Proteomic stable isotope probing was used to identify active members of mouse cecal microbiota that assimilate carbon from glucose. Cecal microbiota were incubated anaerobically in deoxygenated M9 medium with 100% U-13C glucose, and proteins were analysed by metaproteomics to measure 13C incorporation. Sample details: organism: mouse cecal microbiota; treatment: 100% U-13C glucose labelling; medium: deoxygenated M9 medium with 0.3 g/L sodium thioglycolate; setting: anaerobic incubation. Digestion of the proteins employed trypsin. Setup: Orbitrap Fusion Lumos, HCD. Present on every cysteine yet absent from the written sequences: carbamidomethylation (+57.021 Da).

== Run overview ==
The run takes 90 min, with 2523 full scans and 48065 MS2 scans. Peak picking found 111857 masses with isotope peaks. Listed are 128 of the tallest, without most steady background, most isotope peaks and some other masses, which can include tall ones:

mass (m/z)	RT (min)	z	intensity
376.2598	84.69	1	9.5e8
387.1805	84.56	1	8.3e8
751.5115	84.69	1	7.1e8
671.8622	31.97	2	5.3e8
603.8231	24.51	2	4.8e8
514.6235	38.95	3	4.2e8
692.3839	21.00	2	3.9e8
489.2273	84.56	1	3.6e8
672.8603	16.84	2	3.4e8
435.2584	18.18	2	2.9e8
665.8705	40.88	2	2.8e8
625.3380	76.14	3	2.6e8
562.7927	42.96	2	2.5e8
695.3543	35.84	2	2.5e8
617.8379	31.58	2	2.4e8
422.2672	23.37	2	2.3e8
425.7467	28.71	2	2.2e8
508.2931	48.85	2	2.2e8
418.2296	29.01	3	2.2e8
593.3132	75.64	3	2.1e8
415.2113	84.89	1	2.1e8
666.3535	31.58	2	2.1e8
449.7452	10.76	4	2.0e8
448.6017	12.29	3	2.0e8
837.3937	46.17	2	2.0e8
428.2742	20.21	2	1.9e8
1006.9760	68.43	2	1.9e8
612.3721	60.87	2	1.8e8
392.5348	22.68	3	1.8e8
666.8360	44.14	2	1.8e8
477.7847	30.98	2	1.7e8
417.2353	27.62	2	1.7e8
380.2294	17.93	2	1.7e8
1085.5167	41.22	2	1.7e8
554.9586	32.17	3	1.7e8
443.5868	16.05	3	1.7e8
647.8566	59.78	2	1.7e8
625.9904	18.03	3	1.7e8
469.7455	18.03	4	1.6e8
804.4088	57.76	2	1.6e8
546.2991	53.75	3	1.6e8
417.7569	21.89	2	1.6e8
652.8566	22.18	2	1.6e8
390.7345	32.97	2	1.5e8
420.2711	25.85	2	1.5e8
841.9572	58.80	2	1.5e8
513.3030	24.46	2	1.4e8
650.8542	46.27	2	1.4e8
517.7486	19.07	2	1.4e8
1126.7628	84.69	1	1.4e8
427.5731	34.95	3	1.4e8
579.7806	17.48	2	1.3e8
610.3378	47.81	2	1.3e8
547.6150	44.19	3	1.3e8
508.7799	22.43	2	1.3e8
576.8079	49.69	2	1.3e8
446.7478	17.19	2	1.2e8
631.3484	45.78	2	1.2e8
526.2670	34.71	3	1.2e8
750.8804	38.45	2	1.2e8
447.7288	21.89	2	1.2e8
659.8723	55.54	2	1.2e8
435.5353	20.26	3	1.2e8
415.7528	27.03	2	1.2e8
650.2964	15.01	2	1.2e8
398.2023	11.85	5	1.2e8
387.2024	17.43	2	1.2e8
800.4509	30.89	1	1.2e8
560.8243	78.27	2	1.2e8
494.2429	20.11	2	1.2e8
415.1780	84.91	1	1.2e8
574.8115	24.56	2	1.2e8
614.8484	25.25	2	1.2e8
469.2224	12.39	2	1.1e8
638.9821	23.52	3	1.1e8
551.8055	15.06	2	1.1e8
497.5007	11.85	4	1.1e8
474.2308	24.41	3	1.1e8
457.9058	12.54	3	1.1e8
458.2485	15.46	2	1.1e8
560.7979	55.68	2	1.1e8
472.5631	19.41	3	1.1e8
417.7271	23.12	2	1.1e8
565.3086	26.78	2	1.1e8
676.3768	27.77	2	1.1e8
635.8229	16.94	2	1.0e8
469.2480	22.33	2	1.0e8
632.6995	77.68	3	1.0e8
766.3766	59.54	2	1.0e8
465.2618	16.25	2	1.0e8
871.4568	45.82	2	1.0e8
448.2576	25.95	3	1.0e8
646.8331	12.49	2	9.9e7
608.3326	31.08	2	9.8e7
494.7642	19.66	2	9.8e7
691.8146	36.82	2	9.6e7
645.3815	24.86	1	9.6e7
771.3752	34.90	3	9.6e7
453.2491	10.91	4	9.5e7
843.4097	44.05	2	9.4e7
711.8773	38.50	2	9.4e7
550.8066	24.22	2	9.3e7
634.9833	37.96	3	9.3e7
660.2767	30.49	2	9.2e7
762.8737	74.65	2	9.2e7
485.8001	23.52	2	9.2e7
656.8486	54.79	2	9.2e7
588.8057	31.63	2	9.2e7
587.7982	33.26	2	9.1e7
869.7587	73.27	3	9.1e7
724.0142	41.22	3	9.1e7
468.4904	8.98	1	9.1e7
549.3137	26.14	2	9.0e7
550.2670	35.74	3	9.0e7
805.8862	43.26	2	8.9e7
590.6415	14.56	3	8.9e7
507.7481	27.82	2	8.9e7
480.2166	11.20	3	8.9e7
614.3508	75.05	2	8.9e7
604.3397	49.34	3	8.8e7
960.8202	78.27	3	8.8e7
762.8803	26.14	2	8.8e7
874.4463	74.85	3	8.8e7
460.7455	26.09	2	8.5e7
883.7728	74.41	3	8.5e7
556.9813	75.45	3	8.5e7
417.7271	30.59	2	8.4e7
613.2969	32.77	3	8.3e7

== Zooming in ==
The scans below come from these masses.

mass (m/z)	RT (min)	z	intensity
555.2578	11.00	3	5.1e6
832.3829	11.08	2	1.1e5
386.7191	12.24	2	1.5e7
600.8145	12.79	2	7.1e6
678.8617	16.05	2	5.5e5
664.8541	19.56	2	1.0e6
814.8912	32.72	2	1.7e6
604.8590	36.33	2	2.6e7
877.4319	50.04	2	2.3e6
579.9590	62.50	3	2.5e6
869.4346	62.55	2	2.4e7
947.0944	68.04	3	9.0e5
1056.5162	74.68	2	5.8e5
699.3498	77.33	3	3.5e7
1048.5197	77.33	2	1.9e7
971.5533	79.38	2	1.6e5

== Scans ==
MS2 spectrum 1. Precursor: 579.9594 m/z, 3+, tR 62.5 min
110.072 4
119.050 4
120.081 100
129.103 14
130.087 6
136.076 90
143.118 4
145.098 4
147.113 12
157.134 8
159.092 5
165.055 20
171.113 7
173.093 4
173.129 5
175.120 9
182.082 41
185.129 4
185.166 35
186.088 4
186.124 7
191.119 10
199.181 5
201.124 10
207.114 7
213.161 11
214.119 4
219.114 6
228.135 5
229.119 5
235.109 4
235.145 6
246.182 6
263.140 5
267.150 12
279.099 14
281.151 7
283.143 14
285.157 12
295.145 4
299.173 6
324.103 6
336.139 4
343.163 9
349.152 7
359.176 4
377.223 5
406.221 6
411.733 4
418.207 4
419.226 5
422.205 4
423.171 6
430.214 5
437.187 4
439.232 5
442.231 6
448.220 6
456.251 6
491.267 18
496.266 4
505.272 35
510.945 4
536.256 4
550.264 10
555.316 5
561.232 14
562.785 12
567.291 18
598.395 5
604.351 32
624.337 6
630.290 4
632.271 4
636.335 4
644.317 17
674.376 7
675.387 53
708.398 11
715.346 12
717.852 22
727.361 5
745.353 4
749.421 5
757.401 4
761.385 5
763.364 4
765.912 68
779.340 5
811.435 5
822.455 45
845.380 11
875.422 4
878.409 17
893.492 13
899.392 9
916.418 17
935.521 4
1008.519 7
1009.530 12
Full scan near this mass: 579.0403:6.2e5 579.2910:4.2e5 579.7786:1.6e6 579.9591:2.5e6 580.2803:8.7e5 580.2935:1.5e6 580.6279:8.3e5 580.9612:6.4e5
Shortlist:
1) LGNPGQYDAFAINMVK, probability 0.99
Fragment annotation: 120.081 imm F; 129.103 y1-H2O; 130.087 y1-NH3; 136.076 imm Y; 143.118 a2; 147.113 y1; 157.134 internal-AI-CO; 171.113 b2; 185.129 internal-AI; 186.088 internal-GQ; 191.119 internal-AF-CO; 219.114 internal-AF; 228.135 internal-IN; 246.182 y2; 279.099 internal-YD; 283.143 internal-PGQ; 285.157 b3; 299.173 internal-AIN; 349.152 internal-GQY; 359.176 internal-INM; 377.223 y3; 411.733 y7^2; 422.205 b5-NH3; 430.214 internal-AINM; 439.232 b5; 491.267 y4; 550.264 b6-NH3; 561.232 internal-PGQYD; 567.291 b6; 604.351 y5; 632.271 internal-PGQYDA; 675.387 y6; 727.361 y13^2; 822.455 y7; 845.380 b8; 893.492 y8; 899.392 b9-NH3; 916.418 b9; 1008.519 y9

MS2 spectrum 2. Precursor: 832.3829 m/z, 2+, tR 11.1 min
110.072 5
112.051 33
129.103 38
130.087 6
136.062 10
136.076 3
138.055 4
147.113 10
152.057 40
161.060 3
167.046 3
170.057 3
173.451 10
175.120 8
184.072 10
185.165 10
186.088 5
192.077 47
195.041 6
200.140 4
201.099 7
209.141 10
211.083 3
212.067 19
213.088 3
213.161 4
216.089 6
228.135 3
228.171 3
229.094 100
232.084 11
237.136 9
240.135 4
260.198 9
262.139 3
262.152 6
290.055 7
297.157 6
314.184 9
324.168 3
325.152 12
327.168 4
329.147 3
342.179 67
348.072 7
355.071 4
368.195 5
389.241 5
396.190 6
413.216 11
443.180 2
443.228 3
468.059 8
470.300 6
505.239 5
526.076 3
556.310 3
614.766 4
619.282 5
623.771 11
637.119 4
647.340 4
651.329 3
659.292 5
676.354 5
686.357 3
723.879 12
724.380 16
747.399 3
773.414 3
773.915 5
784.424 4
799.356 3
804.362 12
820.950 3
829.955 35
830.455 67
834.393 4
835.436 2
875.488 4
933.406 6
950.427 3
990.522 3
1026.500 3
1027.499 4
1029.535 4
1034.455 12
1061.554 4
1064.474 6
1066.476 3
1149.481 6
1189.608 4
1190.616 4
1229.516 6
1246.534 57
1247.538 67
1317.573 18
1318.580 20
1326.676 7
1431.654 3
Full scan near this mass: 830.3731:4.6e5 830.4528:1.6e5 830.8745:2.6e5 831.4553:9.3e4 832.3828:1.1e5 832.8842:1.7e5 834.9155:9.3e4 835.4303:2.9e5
Shortlist:
1) VDNSALNGEAEECKK, probability 0.90
Fragment annotation: 129.103 y1-H2O; 130.087 y1-NH3; 147.113 y1; 329.147 b3; 933.406 y8-NH3; 950.427 y8; 1064.474 y9; 1431.654 y13-H2O

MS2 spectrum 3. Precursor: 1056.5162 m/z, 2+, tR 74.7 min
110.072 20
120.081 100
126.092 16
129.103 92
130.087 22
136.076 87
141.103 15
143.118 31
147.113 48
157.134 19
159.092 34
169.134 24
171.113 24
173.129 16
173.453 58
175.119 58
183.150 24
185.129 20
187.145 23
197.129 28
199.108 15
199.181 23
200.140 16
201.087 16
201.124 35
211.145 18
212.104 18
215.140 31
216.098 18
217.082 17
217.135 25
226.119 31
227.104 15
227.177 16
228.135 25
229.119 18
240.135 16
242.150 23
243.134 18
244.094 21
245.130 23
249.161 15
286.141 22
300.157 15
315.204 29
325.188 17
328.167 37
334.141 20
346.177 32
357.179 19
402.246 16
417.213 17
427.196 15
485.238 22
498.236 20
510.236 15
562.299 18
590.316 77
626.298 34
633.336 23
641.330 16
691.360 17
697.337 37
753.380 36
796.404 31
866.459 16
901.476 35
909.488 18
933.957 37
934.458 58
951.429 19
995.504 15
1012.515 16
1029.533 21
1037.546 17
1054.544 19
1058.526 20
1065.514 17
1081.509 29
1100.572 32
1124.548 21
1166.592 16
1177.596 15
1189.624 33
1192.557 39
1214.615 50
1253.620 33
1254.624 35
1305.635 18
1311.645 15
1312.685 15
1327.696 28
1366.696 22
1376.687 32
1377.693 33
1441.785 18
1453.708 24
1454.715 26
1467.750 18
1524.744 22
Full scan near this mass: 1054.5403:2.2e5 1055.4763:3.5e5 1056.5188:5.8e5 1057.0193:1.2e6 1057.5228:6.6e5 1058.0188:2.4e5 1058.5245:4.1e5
Shortlist:
1) GNSSVAETLSEQIVAGAM[Oxidation]GFK, probability 0.99
Fragment annotation: 120.081 imm F; 129.103 y1-H2O; 130.087 y1-NH3; 147.113 y1; 427.196 b5-H2O; 498.236 y4; 562.299 y6-CH4SO; 626.298 y6; 633.336 y7-CH4SO; 697.337 y7; 796.404 y8; 909.488 y9; 1037.546 y10; 1166.592 y11; 1189.624 y12-CH4SO; 1253.620 y12; 1254.624 y12 M+1; 1366.696 y13; 1467.750 y14

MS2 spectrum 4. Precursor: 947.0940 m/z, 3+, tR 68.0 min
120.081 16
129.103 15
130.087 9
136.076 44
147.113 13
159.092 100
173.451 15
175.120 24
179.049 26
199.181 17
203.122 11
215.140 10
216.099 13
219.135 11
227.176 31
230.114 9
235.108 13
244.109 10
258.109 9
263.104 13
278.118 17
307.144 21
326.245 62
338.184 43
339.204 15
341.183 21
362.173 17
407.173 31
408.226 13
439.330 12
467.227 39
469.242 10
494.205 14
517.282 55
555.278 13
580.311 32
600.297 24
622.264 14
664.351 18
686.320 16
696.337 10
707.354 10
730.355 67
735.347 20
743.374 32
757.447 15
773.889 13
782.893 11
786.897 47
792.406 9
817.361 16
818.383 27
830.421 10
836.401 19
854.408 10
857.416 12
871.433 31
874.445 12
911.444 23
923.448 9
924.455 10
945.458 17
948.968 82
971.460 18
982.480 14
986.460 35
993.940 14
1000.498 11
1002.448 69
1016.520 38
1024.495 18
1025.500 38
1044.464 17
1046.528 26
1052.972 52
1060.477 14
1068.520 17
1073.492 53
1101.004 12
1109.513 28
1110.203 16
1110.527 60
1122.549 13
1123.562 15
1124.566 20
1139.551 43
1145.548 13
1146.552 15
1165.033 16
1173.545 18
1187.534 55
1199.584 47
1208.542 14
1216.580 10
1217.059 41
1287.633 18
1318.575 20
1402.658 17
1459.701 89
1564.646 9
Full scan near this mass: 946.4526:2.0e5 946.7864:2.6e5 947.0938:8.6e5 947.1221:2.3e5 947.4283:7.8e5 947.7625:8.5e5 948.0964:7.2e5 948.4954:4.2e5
Shortlist:
1) YGWSQLTPDKVDMMNSDQYIEYR, probability 0.99
Fragment annotation: 136.076 imm Y; 159.092 imm W; 175.120 y1; 338.184 y2; 341.183 internal-PDK; 407.173 b3; 467.227 y3; 494.205 b4; 555.278 internal-PDKVD; 580.311 y4; 622.264 b5; 686.320 internal-PDKVDM; 707.354 a6; 735.347 b6; 743.374 y5; 818.383 b7-H2O; 836.401 b7; 854.408 y6-NH3; 871.433 y6; 986.460 y7; 993.940 y16-NH3^2; 1002.448 y16^2; 1044.464 y17-NH3^2; 1052.972 y17^2; 1073.492 y8; 1101.004 y18-NH3^2; 1109.513 y18^2; 1165.033 y19-NH3^2; 1173.545 y19^2; 1187.534 y9; 1208.542 y20-NH3^2; 1217.059 y20^2; 1318.575 y10; 1564.646 y12

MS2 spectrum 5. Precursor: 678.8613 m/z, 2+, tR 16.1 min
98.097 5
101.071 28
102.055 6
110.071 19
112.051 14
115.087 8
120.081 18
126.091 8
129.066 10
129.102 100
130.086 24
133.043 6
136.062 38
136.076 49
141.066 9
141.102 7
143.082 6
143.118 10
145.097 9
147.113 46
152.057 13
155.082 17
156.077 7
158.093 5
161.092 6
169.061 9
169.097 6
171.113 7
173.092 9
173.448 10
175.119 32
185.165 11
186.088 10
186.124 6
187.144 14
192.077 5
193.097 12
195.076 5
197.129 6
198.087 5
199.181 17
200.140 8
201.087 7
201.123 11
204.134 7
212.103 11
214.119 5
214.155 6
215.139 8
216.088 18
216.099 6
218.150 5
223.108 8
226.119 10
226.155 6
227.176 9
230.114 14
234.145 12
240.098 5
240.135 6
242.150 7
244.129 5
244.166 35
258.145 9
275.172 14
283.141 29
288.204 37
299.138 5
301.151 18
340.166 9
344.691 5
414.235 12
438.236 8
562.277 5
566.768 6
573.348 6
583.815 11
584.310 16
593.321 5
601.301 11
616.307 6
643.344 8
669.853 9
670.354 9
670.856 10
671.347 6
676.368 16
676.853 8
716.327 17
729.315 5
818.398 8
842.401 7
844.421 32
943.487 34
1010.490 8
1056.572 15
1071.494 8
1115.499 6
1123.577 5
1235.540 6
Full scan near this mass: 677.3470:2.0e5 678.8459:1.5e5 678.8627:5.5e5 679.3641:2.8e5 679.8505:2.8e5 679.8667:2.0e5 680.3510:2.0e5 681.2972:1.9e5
Shortlist:
1) ATQIVKDYYGAK, probability 0.99
Fragment annotation: 101.071 imm Q; 129.102 y1-H2O; 130.086 y1-NH3; 136.076 imm Y; 145.097 a2; 147.113 y1; 155.082 b2-H2O; 173.092 b2; 200.140 y2-H2O; 201.123 y2-NH3; 218.150 y2; 258.145 y3-NH3; 275.172 y3; 283.141 b3-H2O; 301.151 b3; 414.235 b4; 438.236 y4; 583.815 y10-H2O^2; 584.310 y10-NH3^2; 601.301 y5; 643.344 y11^2; 669.853 p-H2O^2; 670.354 p-NH3^2; 670.856 p-NH3^2 M+1; 716.327 y6; 844.421 y7; 943.487 y8; 1056.572 y9

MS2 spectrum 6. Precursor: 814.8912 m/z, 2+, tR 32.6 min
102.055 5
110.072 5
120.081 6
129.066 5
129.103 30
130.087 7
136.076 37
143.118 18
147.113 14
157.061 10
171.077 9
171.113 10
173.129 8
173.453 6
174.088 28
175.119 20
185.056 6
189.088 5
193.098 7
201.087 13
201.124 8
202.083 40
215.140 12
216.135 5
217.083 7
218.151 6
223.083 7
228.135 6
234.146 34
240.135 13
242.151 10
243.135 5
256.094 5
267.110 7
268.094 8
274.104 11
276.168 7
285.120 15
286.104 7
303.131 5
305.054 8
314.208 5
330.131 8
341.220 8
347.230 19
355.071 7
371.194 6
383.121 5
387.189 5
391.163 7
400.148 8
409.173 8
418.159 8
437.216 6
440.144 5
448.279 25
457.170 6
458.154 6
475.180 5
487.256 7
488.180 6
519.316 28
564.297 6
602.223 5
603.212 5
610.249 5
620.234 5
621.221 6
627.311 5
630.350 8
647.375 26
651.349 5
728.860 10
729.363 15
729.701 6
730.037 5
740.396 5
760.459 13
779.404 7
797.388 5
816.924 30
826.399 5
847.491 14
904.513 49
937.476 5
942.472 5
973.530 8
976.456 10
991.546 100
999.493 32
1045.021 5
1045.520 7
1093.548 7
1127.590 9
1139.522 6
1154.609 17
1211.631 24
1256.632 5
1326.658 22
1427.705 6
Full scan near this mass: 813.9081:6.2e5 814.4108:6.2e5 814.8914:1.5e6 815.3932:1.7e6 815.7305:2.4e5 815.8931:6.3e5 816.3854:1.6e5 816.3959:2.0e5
Shortlist:
1) NSTDGYSGSIQATLSK, probability 0.99
Fragment annotation: 129.103 y1-H2O; 130.087 y1-NH3; 136.076 imm Y; 147.113 y1; 171.077 internal-ST-H2O; 173.129 internal-SI-CO; 174.088 a2; 185.056 b2-NH3; 189.088 internal-ST; 201.124 internal-SI; 202.083 b2; 215.140 internal-TL; 216.135 y2-H2O; 217.083 internal-TD; 234.146 y2; 256.094 internal-TDG-H2O; 274.104 internal-TDG; 285.120 b3-H2O; 286.104 b3-NH3; 303.131 b3; 347.230 y3; 400.148 b4-H2O; 418.159 b4; 448.279 y4; 457.170 b5-H2O; 458.154 b5-NH3; 475.180 b5; 519.316 y5; 620.234 b6-H2O; 621.221 b6-NH3; 630.350 y6-NH3; 647.375 y6; 760.459 y7; 847.491 y8; 904.513 y9; 973.530 y10-H2O; 991.546 y10; 1154.609 y11; 1211.631 y12; 1326.658 y13; 1427.705 y14
Probably co-isolated: AVAEEKGYQTIFDR (2+, m/z 813.91): 171.113 b2; 175.119 y1; 242.151 b3; 371.194 b4; 437.216 y3; 651.349 y5; 779.404 y6; 942.472 y7; 999.493 y8; 1127.590 y9; 1256.632 y10

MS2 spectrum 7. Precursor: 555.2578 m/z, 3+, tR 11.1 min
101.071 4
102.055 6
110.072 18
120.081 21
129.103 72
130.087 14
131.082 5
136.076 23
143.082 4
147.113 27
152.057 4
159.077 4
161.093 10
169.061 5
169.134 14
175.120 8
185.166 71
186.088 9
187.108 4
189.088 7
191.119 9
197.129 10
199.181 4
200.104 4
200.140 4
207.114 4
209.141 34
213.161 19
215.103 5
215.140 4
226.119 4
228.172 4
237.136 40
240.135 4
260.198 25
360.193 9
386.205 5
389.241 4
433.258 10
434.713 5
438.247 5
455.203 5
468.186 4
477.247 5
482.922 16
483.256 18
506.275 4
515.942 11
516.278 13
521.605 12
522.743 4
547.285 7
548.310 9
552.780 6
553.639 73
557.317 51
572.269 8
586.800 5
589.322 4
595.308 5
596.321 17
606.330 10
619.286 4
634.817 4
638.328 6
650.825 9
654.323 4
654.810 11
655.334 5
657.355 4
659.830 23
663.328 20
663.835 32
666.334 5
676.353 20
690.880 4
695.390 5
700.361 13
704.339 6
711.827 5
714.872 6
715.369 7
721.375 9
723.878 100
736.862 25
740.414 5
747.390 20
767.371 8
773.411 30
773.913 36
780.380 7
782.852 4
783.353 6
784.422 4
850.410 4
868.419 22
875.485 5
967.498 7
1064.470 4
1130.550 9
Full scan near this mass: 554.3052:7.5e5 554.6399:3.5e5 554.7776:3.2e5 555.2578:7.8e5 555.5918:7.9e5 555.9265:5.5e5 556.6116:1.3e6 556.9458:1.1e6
Shortlist:
1) VDNSALNGEAEECKK, probability 0.90
Fragment annotation: 102.055 imm E; 129.103 y1-H2O; 130.087 y1-NH3; 147.113 y1; 187.108 a2; 215.103 b2; 782.852 y14^2; 783.353 y14^2 M+1; 1064.470 y9

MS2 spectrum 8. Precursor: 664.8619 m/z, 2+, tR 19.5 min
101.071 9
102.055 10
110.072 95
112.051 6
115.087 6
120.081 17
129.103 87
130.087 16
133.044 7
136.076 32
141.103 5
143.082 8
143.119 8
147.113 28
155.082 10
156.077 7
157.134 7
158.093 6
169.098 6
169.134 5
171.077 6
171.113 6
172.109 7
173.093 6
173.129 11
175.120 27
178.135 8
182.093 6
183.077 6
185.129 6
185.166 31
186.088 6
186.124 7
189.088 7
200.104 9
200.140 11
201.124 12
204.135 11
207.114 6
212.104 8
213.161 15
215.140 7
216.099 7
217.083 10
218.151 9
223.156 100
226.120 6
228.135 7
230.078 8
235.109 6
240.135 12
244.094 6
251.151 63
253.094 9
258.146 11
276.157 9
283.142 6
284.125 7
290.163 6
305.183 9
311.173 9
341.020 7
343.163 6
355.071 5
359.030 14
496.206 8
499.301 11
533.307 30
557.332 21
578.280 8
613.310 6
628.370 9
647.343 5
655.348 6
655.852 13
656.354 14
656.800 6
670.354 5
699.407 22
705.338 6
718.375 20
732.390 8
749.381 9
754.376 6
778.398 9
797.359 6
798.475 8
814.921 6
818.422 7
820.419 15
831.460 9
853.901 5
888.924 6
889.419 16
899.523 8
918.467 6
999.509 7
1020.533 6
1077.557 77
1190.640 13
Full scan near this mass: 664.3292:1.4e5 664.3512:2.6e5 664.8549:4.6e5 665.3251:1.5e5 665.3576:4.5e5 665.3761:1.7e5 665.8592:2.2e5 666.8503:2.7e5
Shortlist:
1) QAIGQIADQKEK, probability 0.90
2) AAAGNIIPSSTGAAK, probability 0.05
More than one peptide fits the precursor and some of the fragments.
Fragment annotation for the first candidate: 101.071 a1; 102.055 imm E; 129.103 y1-H2O; 130.087 y1-NH3; 147.113 y1; 172.109 a2; 182.093 b2-H2O; 183.077 b2-NH3; 200.104 b2; 258.146 y2-H2O; 276.157 y2; 647.343 y5; 656.354 p-NH3^2; 718.375 y6; 831.460 y7; 999.509 y9-NH3

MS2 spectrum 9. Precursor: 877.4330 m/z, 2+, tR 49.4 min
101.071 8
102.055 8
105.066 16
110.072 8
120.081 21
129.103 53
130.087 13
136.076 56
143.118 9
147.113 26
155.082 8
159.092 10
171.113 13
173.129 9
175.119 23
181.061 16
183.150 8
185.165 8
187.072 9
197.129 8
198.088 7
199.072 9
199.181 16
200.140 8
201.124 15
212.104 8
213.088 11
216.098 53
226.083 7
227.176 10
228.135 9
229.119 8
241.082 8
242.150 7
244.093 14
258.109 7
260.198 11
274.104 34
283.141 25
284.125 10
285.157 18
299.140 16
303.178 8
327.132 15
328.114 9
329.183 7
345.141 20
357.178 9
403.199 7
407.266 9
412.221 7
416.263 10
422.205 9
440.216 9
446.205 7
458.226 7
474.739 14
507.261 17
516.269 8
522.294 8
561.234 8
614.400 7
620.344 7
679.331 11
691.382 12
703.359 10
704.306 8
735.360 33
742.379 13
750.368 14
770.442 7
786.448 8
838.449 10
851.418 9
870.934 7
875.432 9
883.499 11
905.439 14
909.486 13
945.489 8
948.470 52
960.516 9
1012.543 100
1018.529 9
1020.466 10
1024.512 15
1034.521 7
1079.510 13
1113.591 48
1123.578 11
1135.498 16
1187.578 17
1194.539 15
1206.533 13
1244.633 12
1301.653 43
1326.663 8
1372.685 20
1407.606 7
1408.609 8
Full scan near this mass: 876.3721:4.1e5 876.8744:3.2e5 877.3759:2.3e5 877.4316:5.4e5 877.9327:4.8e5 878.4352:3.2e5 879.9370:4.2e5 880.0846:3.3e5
Against scan 1, the neutral mass is about 16.00 Da heavier. Recurring here: scan 1's b2, b3 and y1. Shifted by that mass: scan 1's y4 to 507.261, y5 to 620.344, y6 to 691.382, y7 to 838.449, y8 to 909.486.
Shortlist:
1) LGNPGQYDAFAINM[Oxidation]VK, probability 0.99
Fragment annotation: 101.071 imm Q; 120.081 imm F; 129.103 y1-H2O; 130.087 y1-NH3; 136.076 imm Y; 143.118 a2; 147.113 y1; 171.113 b2; 285.157 b3; 422.205 b5-NH3; 507.261 y4; 620.344 y5; 691.382 y6; 703.359 y13-CH4SO^2; 735.360 y13^2; 838.449 y7; 909.486 y8; 960.516 y9-CH4SO; 1024.512 y9; 1123.578 y10-CH4SO; 1187.578 y10
Probably co-isolated: SQESNADDYGYDFLK (2+, m/z 876.37): 216.098 b2; 260.198 y2; 345.141 b3; 407.266 y3; 522.294 y4; 742.379 y6; 905.439 y7; 1020.466 y8; 1135.498 y9; 1206.533 y10; 1407.606 y12

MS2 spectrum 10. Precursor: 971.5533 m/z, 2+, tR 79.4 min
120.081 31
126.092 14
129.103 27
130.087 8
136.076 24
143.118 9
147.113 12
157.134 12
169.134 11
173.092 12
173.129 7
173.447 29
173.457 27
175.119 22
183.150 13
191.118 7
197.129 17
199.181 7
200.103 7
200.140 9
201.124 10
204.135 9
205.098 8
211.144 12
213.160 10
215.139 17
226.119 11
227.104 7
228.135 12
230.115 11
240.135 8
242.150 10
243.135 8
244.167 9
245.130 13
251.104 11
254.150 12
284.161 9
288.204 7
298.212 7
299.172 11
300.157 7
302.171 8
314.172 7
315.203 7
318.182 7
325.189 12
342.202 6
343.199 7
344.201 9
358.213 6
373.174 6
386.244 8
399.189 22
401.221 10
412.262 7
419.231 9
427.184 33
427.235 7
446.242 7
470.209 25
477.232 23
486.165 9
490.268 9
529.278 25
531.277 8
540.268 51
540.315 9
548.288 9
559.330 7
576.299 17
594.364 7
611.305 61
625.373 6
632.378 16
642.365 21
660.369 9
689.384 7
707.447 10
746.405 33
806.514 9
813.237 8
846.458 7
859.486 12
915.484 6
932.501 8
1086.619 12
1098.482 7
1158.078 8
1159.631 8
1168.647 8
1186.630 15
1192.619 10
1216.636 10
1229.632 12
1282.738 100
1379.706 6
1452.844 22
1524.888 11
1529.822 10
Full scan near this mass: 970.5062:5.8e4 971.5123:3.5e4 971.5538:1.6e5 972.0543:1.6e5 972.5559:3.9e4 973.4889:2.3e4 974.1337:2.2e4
Shortlist:
1) FGLTAGLPVNLLGLVGTDGK, probability 0.99
Fragment annotation: 120.081 imm F; 129.103 y1-H2O; 130.087 y1-NH3; 147.113 y1; 204.135 y2; 205.098 b2; 230.115 internal-TAG; 242.150 internal-AGL; 318.182 b3; 343.199 internal-GLTA; 373.174 internal-VGTD; 401.221 b4-H2O; 419.231 b4; 477.232 y5; 490.268 b5; 529.278 b6-H2O; 576.299 y6; 594.364 internal-PVNLLG; 632.378 a7; 642.365 b7-H2O; 660.369 b7; 689.384 y7; 746.405 y8; 859.486 y9; 1086.619 y11; 1282.738 y13; 1452.844 y15

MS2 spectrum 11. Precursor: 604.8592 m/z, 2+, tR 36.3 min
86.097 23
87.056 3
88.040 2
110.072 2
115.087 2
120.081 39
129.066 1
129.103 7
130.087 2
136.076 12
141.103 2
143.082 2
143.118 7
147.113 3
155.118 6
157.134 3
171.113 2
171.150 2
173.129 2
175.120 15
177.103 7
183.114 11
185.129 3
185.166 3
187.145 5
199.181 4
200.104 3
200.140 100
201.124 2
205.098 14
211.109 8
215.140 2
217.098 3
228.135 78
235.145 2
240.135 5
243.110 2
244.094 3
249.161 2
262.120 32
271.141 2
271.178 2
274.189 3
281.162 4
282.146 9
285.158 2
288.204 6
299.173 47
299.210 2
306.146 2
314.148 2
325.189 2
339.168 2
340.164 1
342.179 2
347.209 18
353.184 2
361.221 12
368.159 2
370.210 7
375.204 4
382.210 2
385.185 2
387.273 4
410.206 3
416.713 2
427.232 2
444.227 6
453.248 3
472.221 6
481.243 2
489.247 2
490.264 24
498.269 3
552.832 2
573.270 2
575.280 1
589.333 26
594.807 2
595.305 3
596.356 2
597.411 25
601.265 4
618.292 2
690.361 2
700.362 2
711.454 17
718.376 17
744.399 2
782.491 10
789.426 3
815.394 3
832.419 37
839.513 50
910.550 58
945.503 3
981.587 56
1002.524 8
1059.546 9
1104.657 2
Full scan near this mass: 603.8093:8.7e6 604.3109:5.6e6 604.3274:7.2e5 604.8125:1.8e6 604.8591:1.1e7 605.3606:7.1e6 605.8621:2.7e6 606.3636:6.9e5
Shortlist:
1) NLAAGANPIVLR, probability 0.99
Fragment annotation: 86.097 imm L/I; 87.056 a1; 115.087 internal-AA-CO; 129.066 internal-AG; 143.082 internal-AA; 157.134 internal-LA-CO; 175.120 y1; 185.129 internal-LA; 200.104 internal-AAG; 200.140 a2; 211.109 b2-NH3; 228.135 b2; 243.110 internal-GAN; 271.141 internal-AAGA; 271.178 a3; 281.162 b3-H2O; 282.146 b3-NH3; 288.204 y2; 299.173 b3; 314.148 internal-AGAN; 325.189 internal-NPI; 340.164 internal-GANP; 353.184 b4-NH3; 370.210 b4; 387.273 y3; 410.206 b5-NH3; 427.232 b5; 481.243 b6-NH3; 498.269 b6; 597.411 y5; 711.454 y6; 782.491 y7; 839.513 y8; 910.550 y9; 981.587 y10
Probably co-isolated: FGGLNEVESVR (2+, m/z 603.81): 205.098 b2; 262.120 b3; 274.189 y2; 361.221 y3; 375.204 b4; 489.247 b5; 490.264 y4; 589.333 y5; 618.292 b6; 718.376 y6; 832.419 y7; 945.503 y8; 1002.524 y9; 1059.546 y10

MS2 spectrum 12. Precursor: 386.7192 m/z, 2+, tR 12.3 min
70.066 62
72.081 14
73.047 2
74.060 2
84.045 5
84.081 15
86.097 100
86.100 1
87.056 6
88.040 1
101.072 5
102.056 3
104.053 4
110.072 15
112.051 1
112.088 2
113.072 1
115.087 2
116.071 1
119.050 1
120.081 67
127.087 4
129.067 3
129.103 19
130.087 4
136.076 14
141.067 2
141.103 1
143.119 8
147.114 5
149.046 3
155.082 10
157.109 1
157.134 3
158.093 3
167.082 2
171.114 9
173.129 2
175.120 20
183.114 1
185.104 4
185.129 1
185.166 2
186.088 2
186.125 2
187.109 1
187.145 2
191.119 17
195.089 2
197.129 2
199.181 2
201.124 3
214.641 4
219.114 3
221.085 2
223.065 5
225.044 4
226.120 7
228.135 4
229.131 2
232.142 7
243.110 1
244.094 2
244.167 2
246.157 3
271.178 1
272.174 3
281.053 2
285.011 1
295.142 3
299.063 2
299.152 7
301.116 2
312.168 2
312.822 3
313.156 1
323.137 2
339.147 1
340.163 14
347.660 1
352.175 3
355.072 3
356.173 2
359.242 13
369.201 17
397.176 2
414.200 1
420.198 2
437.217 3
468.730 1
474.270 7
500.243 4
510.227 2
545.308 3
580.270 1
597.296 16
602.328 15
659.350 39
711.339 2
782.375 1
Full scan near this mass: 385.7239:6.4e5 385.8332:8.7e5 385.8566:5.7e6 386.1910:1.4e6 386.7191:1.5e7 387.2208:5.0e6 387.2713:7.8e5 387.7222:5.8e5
Shortlist:
1) LGGADIAR, probability 0.95
Fragment annotation: 86.097 imm L/I; 88.040 imm D; 112.088 imm R-NH3; 143.119 a2; 157.109 y1-H2O; 158.093 y1-NH3; 171.114 b2; 175.120 y1; 186.088 internal-GGA; 228.135 b3; 229.131 y2-NH3; 244.094 internal-GAD; 246.157 y2; 301.116 internal-GGAD; 359.242 y3; 414.200 b5; 474.270 y4; 545.308 y5; 602.328 y6; 659.350 y7

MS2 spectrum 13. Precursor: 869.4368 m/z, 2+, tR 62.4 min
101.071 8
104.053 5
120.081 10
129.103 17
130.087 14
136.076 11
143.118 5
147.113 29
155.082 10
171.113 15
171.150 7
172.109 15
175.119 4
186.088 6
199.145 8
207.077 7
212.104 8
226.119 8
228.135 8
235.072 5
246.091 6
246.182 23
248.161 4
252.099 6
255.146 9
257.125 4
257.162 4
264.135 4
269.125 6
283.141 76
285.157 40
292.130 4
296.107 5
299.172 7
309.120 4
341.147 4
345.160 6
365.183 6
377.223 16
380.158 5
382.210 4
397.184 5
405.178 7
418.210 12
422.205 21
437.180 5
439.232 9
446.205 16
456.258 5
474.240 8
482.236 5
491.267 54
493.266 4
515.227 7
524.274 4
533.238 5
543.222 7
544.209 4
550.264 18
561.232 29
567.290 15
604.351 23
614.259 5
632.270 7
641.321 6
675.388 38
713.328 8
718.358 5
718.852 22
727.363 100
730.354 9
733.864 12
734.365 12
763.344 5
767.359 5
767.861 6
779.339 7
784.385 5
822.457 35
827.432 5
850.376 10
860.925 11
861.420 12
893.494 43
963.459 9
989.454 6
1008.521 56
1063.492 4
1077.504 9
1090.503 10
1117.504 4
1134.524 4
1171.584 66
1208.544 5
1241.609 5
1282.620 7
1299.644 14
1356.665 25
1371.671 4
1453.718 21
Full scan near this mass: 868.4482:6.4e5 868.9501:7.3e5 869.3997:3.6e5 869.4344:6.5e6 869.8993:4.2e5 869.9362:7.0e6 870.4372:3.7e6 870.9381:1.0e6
The same neutral mass as scan 1, at another charge and at about the same time. Recurring here: that scan's y3, y4, y5, y6, y7, y8, y9 and y13^2.
Shortlist:
1) LGNPGQYDAFAINMVK, probability 0.99
Fragment annotation: 101.071 imm Q; 104.053 imm M; 120.081 imm F; 129.103 y1-H2O; 130.087 y1-NH3; 136.076 imm Y; 143.118 a2; 147.113 y1; 155.082 internal-PG; 171.113 b2; 186.088 internal-GQ; 212.104 internal-NP; 228.135 internal-IN; 246.091 internal-NM; 246.182 y2; 257.162 a3; 264.135 internal-QY-CO; 269.125 internal-GNP; 283.141 internal-PGQ; 285.157 b3; 292.130 internal-QY; 299.172 internal-AIN; 345.160 internal-NMV; 365.183 b4-NH3; 377.223 y3; 382.210 b4; 397.184 internal-NPGQ; 405.178 internal-DAFA; 422.205 b5-NH3; 439.232 b5; 446.205 internal-PGQY; 474.240 y4-NH3; 491.267 y4; 550.264 b6-NH3; 561.232 internal-PGQYD; 567.290 b6; 604.351 y5; 632.270 internal-PGQYDA; 641.321 y11-H2O^2; 675.388 y6; 713.328 b7-NH3; 718.358 y13-H2O^2; 718.852 y13-NH3^2; 727.363 y13^2; 730.354 b7; 784.385 y14^2; 822.457 y7; 860.925 p-NH3^2; 861.420 p-NH3^2 M+1; 893.494 y8; 1008.521 y9; 1063.492 b10; 1117.504 b11-NH3; 1134.524 b11; 1171.584 y10; 1282.620 y11-NH3; 1299.644 y11; 1356.665 y12; 1453.718 y13

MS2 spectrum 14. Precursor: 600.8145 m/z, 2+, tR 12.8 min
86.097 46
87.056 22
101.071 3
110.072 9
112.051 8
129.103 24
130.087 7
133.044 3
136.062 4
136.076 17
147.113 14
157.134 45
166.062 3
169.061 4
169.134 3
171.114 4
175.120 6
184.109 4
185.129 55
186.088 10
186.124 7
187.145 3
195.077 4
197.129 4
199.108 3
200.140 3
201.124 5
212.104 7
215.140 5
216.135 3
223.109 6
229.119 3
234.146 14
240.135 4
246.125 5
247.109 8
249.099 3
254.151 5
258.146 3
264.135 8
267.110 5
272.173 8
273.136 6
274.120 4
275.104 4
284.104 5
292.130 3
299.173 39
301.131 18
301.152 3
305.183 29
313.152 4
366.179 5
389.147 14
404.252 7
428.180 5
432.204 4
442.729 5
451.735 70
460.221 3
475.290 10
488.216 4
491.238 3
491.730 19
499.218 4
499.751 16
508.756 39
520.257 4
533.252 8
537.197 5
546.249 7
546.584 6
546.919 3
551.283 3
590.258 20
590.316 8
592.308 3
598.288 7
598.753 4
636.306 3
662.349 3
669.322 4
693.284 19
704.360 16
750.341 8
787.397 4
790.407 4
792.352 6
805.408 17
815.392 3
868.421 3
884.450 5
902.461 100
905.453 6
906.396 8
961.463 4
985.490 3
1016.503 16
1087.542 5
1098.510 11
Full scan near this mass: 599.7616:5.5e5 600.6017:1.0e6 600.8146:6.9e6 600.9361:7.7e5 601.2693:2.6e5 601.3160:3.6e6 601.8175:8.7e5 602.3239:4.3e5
Shortlist:
1) LANPTNDAVASK, probability 0.99
Fragment annotation: 86.097 imm L/I; 87.056 imm N; 129.103 y1-H2O; 130.087 y1-NH3; 147.113 y1; 157.134 a2; 171.114 internal-AV; 184.109 internal-NP-CO; 185.129 b2; 186.088 internal-AN; 199.108 internal-PT; 212.104 internal-NP; 216.135 y2-H2O; 234.146 y2; 240.135 internal-VAS-H2O; 258.146 internal-VAS; 299.173 b3; 305.183 y3; 313.152 internal-NPT; 404.252 y4; 428.180 internal-PTND; 442.729 y9-H2O^2; 451.735 y9^2; 475.290 y5; 499.218 internal-PTNDA; 499.751 y10-H2O^2; 508.756 y10^2; 590.316 y6; 592.308 p-NH3^2; 598.288 internal-PTNDAV; 704.360 y7; 787.397 y8-H2O; 805.408 y8; 884.450 y9-H2O; 902.461 y9; 1016.503 y10; 1087.542 y11

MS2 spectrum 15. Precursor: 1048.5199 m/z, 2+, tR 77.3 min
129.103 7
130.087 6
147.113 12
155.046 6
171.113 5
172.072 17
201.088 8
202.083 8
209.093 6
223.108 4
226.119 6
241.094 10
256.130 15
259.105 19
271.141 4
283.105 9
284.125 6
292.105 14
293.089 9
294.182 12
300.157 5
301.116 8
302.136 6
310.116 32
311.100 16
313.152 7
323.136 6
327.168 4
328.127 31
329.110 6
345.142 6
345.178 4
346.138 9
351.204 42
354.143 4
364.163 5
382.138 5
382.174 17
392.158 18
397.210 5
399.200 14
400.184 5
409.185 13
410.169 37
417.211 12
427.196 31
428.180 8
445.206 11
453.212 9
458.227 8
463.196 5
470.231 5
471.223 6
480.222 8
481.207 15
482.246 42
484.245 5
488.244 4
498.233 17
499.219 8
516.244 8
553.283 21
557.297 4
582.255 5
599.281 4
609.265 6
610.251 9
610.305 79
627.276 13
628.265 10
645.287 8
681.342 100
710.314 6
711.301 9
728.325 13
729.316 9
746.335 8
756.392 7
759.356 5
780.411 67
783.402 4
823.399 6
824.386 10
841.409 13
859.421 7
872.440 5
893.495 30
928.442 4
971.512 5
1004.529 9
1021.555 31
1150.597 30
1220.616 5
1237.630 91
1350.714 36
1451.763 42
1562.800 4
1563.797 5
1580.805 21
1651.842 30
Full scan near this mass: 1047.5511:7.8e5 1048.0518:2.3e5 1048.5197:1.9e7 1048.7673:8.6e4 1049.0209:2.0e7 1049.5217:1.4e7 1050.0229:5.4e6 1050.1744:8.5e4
Compared with scan 3, this peptide measures about 15.99 Da lighter. Shared peaks include scan 3's y1. Shifted by that mass: that scan's y4 to 482.246, y6 to 610.305, y7 to 681.342, y8 to 780.411, y9 to 893.495.
Shortlist:
1) GNSSVAETLSEQIVAGAMGFK, probability 0.99
Fragment annotation: 129.103 y1-H2O; 130.087 y1-NH3; 147.113 y1; 155.046 b2-NH3; 171.113 internal-VA; 172.072 b2; 201.088 internal-AE; 202.083 internal-NS; 241.094 b3-H2O; 259.105 b3; 284.125 internal-AET-H2O; 294.182 y2; 300.157 internal-VAE; 302.136 internal-AET; 328.127 b4-H2O; 329.110 b4-NH3; 345.142 internal-SEQ; 345.178 internal-SSVA; 346.138 b4; 351.204 y3; 417.211 a5; 427.196 b5-H2O; 428.180 b5-NH3; 445.206 b5; 458.227 internal-LSEQ; 482.246 y4; 498.233 b6-H2O; 499.219 b6-NH3; 516.244 b6; 553.283 y5; 610.305 y6; 627.276 b7-H2O; 628.265 b7-NH3; 645.287 b7; 681.342 y7; 728.325 b8-H2O; 746.335 b8; 780.411 y8; 841.409 b9-H2O; 859.421 b9; 893.495 y9; 928.442 b10-H2O; 1004.529 y10-NH3; 1021.555 y10; 1150.597 y11; 1237.630 y12; 1350.714 y13; 1451.763 y14; 1562.800 y15-H2O; 1563.797 y15-H2O M+1; 1580.805 y15; 1651.842 y16

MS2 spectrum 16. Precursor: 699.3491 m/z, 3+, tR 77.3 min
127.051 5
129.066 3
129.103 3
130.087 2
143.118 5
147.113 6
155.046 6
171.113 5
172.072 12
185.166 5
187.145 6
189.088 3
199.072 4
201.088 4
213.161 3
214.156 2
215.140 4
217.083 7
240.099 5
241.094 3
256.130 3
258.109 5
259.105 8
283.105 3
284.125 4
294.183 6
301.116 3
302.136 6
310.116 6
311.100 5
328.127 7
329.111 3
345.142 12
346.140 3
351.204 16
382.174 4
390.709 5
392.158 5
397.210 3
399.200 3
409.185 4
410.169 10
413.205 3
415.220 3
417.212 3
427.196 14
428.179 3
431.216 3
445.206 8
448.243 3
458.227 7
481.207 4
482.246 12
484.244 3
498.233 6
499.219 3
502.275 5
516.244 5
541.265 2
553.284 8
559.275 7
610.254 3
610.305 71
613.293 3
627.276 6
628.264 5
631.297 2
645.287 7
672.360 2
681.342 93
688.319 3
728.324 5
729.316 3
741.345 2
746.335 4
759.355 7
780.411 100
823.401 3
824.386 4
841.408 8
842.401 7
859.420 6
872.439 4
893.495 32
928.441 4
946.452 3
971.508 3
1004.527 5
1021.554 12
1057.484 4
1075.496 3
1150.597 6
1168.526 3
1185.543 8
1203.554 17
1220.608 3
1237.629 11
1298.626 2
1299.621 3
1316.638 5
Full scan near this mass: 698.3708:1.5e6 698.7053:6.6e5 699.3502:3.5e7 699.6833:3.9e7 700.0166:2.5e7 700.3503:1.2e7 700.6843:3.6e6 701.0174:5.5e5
Same neutral mass as scan 15, in a different charge state and at about the same time. Shared peaks include scan 15's y5, y6, y7, y8, y9, y10, y11 and y12.
Shortlist:
1) GNSSVAETLSEQIVAGAMGFK, probability 0.99
Fragment annotation: 129.066 internal-AG; 129.103 y1-H2O; 130.087 y1-NH3; 143.118 internal-VA-CO; 147.113 y1; 155.046 b2-NH3; 171.113 internal-VA; 172.072 b2; 185.166 internal-IV-CO; 187.145 internal-TL-CO; 189.088 internal-SE-CO; 199.072 internal-SE-H2O; 201.088 internal-AE; 213.161 internal-IV; 215.140 internal-TL; 217.083 internal-SE; 240.099 internal-EQ-H2O; 241.094 b3-H2O; 258.109 internal-EQ; 259.105 b3; 284.125 internal-AET-H2O; 294.183 y2; 302.136 internal-AET; 328.127 b4-H2O; 329.111 b4-NH3; 345.142 internal-SEQ; 346.140 b4; 351.204 y3; 390.709 y8^2; 415.220 internal-AETL; 417.212 a5; 427.196 b5-H2O; 428.179 b5-NH3; 431.216 internal-ETLS; 445.206 b5; 458.227 internal-LSEQ; 482.246 y4; 498.233 b6-H2O; 499.219 b6-NH3; 516.244 b6; 553.284 y5; 610.305 y6; 627.276 b7-H2O; 628.264 b7-NH3; 645.287 b7; 681.342 y7; 728.324 b8-H2O; 746.335 b8; 780.411 y8; 841.408 b9-H2O; 859.420 b9; 893.495 y9; 928.441 b10-H2O; 946.452 b10; 1004.527 y10-NH3; 1021.554 y10; 1057.484 b11-H2O; 1075.496 b11; 1150.597 y11; 1185.543 b12-H2O; 1203.554 b12; 1220.608 y12-NH3; 1237.629 y12; 1298.626 b13-H2O; 1299.621 b13-NH3; 1316.638 b13

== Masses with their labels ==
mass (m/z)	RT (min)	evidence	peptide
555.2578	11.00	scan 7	VDNSALNGEAEECKK
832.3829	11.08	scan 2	VDNSALNGEAEECKK
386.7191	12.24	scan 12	LGGADIAR
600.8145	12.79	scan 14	LANPTNDAVASK
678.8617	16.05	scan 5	ATQIVKDYYGAK
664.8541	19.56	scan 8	QAIGQIADQKEK
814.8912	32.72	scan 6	NSTDGYSGSIQATLSK
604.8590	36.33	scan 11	NLAAGANPIVLR
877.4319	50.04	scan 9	LGNPGQYDAFAINM[Oxidation]VK
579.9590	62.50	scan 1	LGNPGQYDAFAINMVK
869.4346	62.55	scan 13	LGNPGQYDAFAINMVK
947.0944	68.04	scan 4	YGWSQLTPDKVDMMNSDQYIEYR
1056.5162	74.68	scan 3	GNSSVAETLSEQIVAGAM[Oxidation]GFK
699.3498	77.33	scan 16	GNSSVAETLSEQIVAGAMGFK
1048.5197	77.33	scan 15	GNSSVAETLSEQIVAGAMGFK
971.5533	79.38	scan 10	FGLTAGLPVNLLGLVGTDGK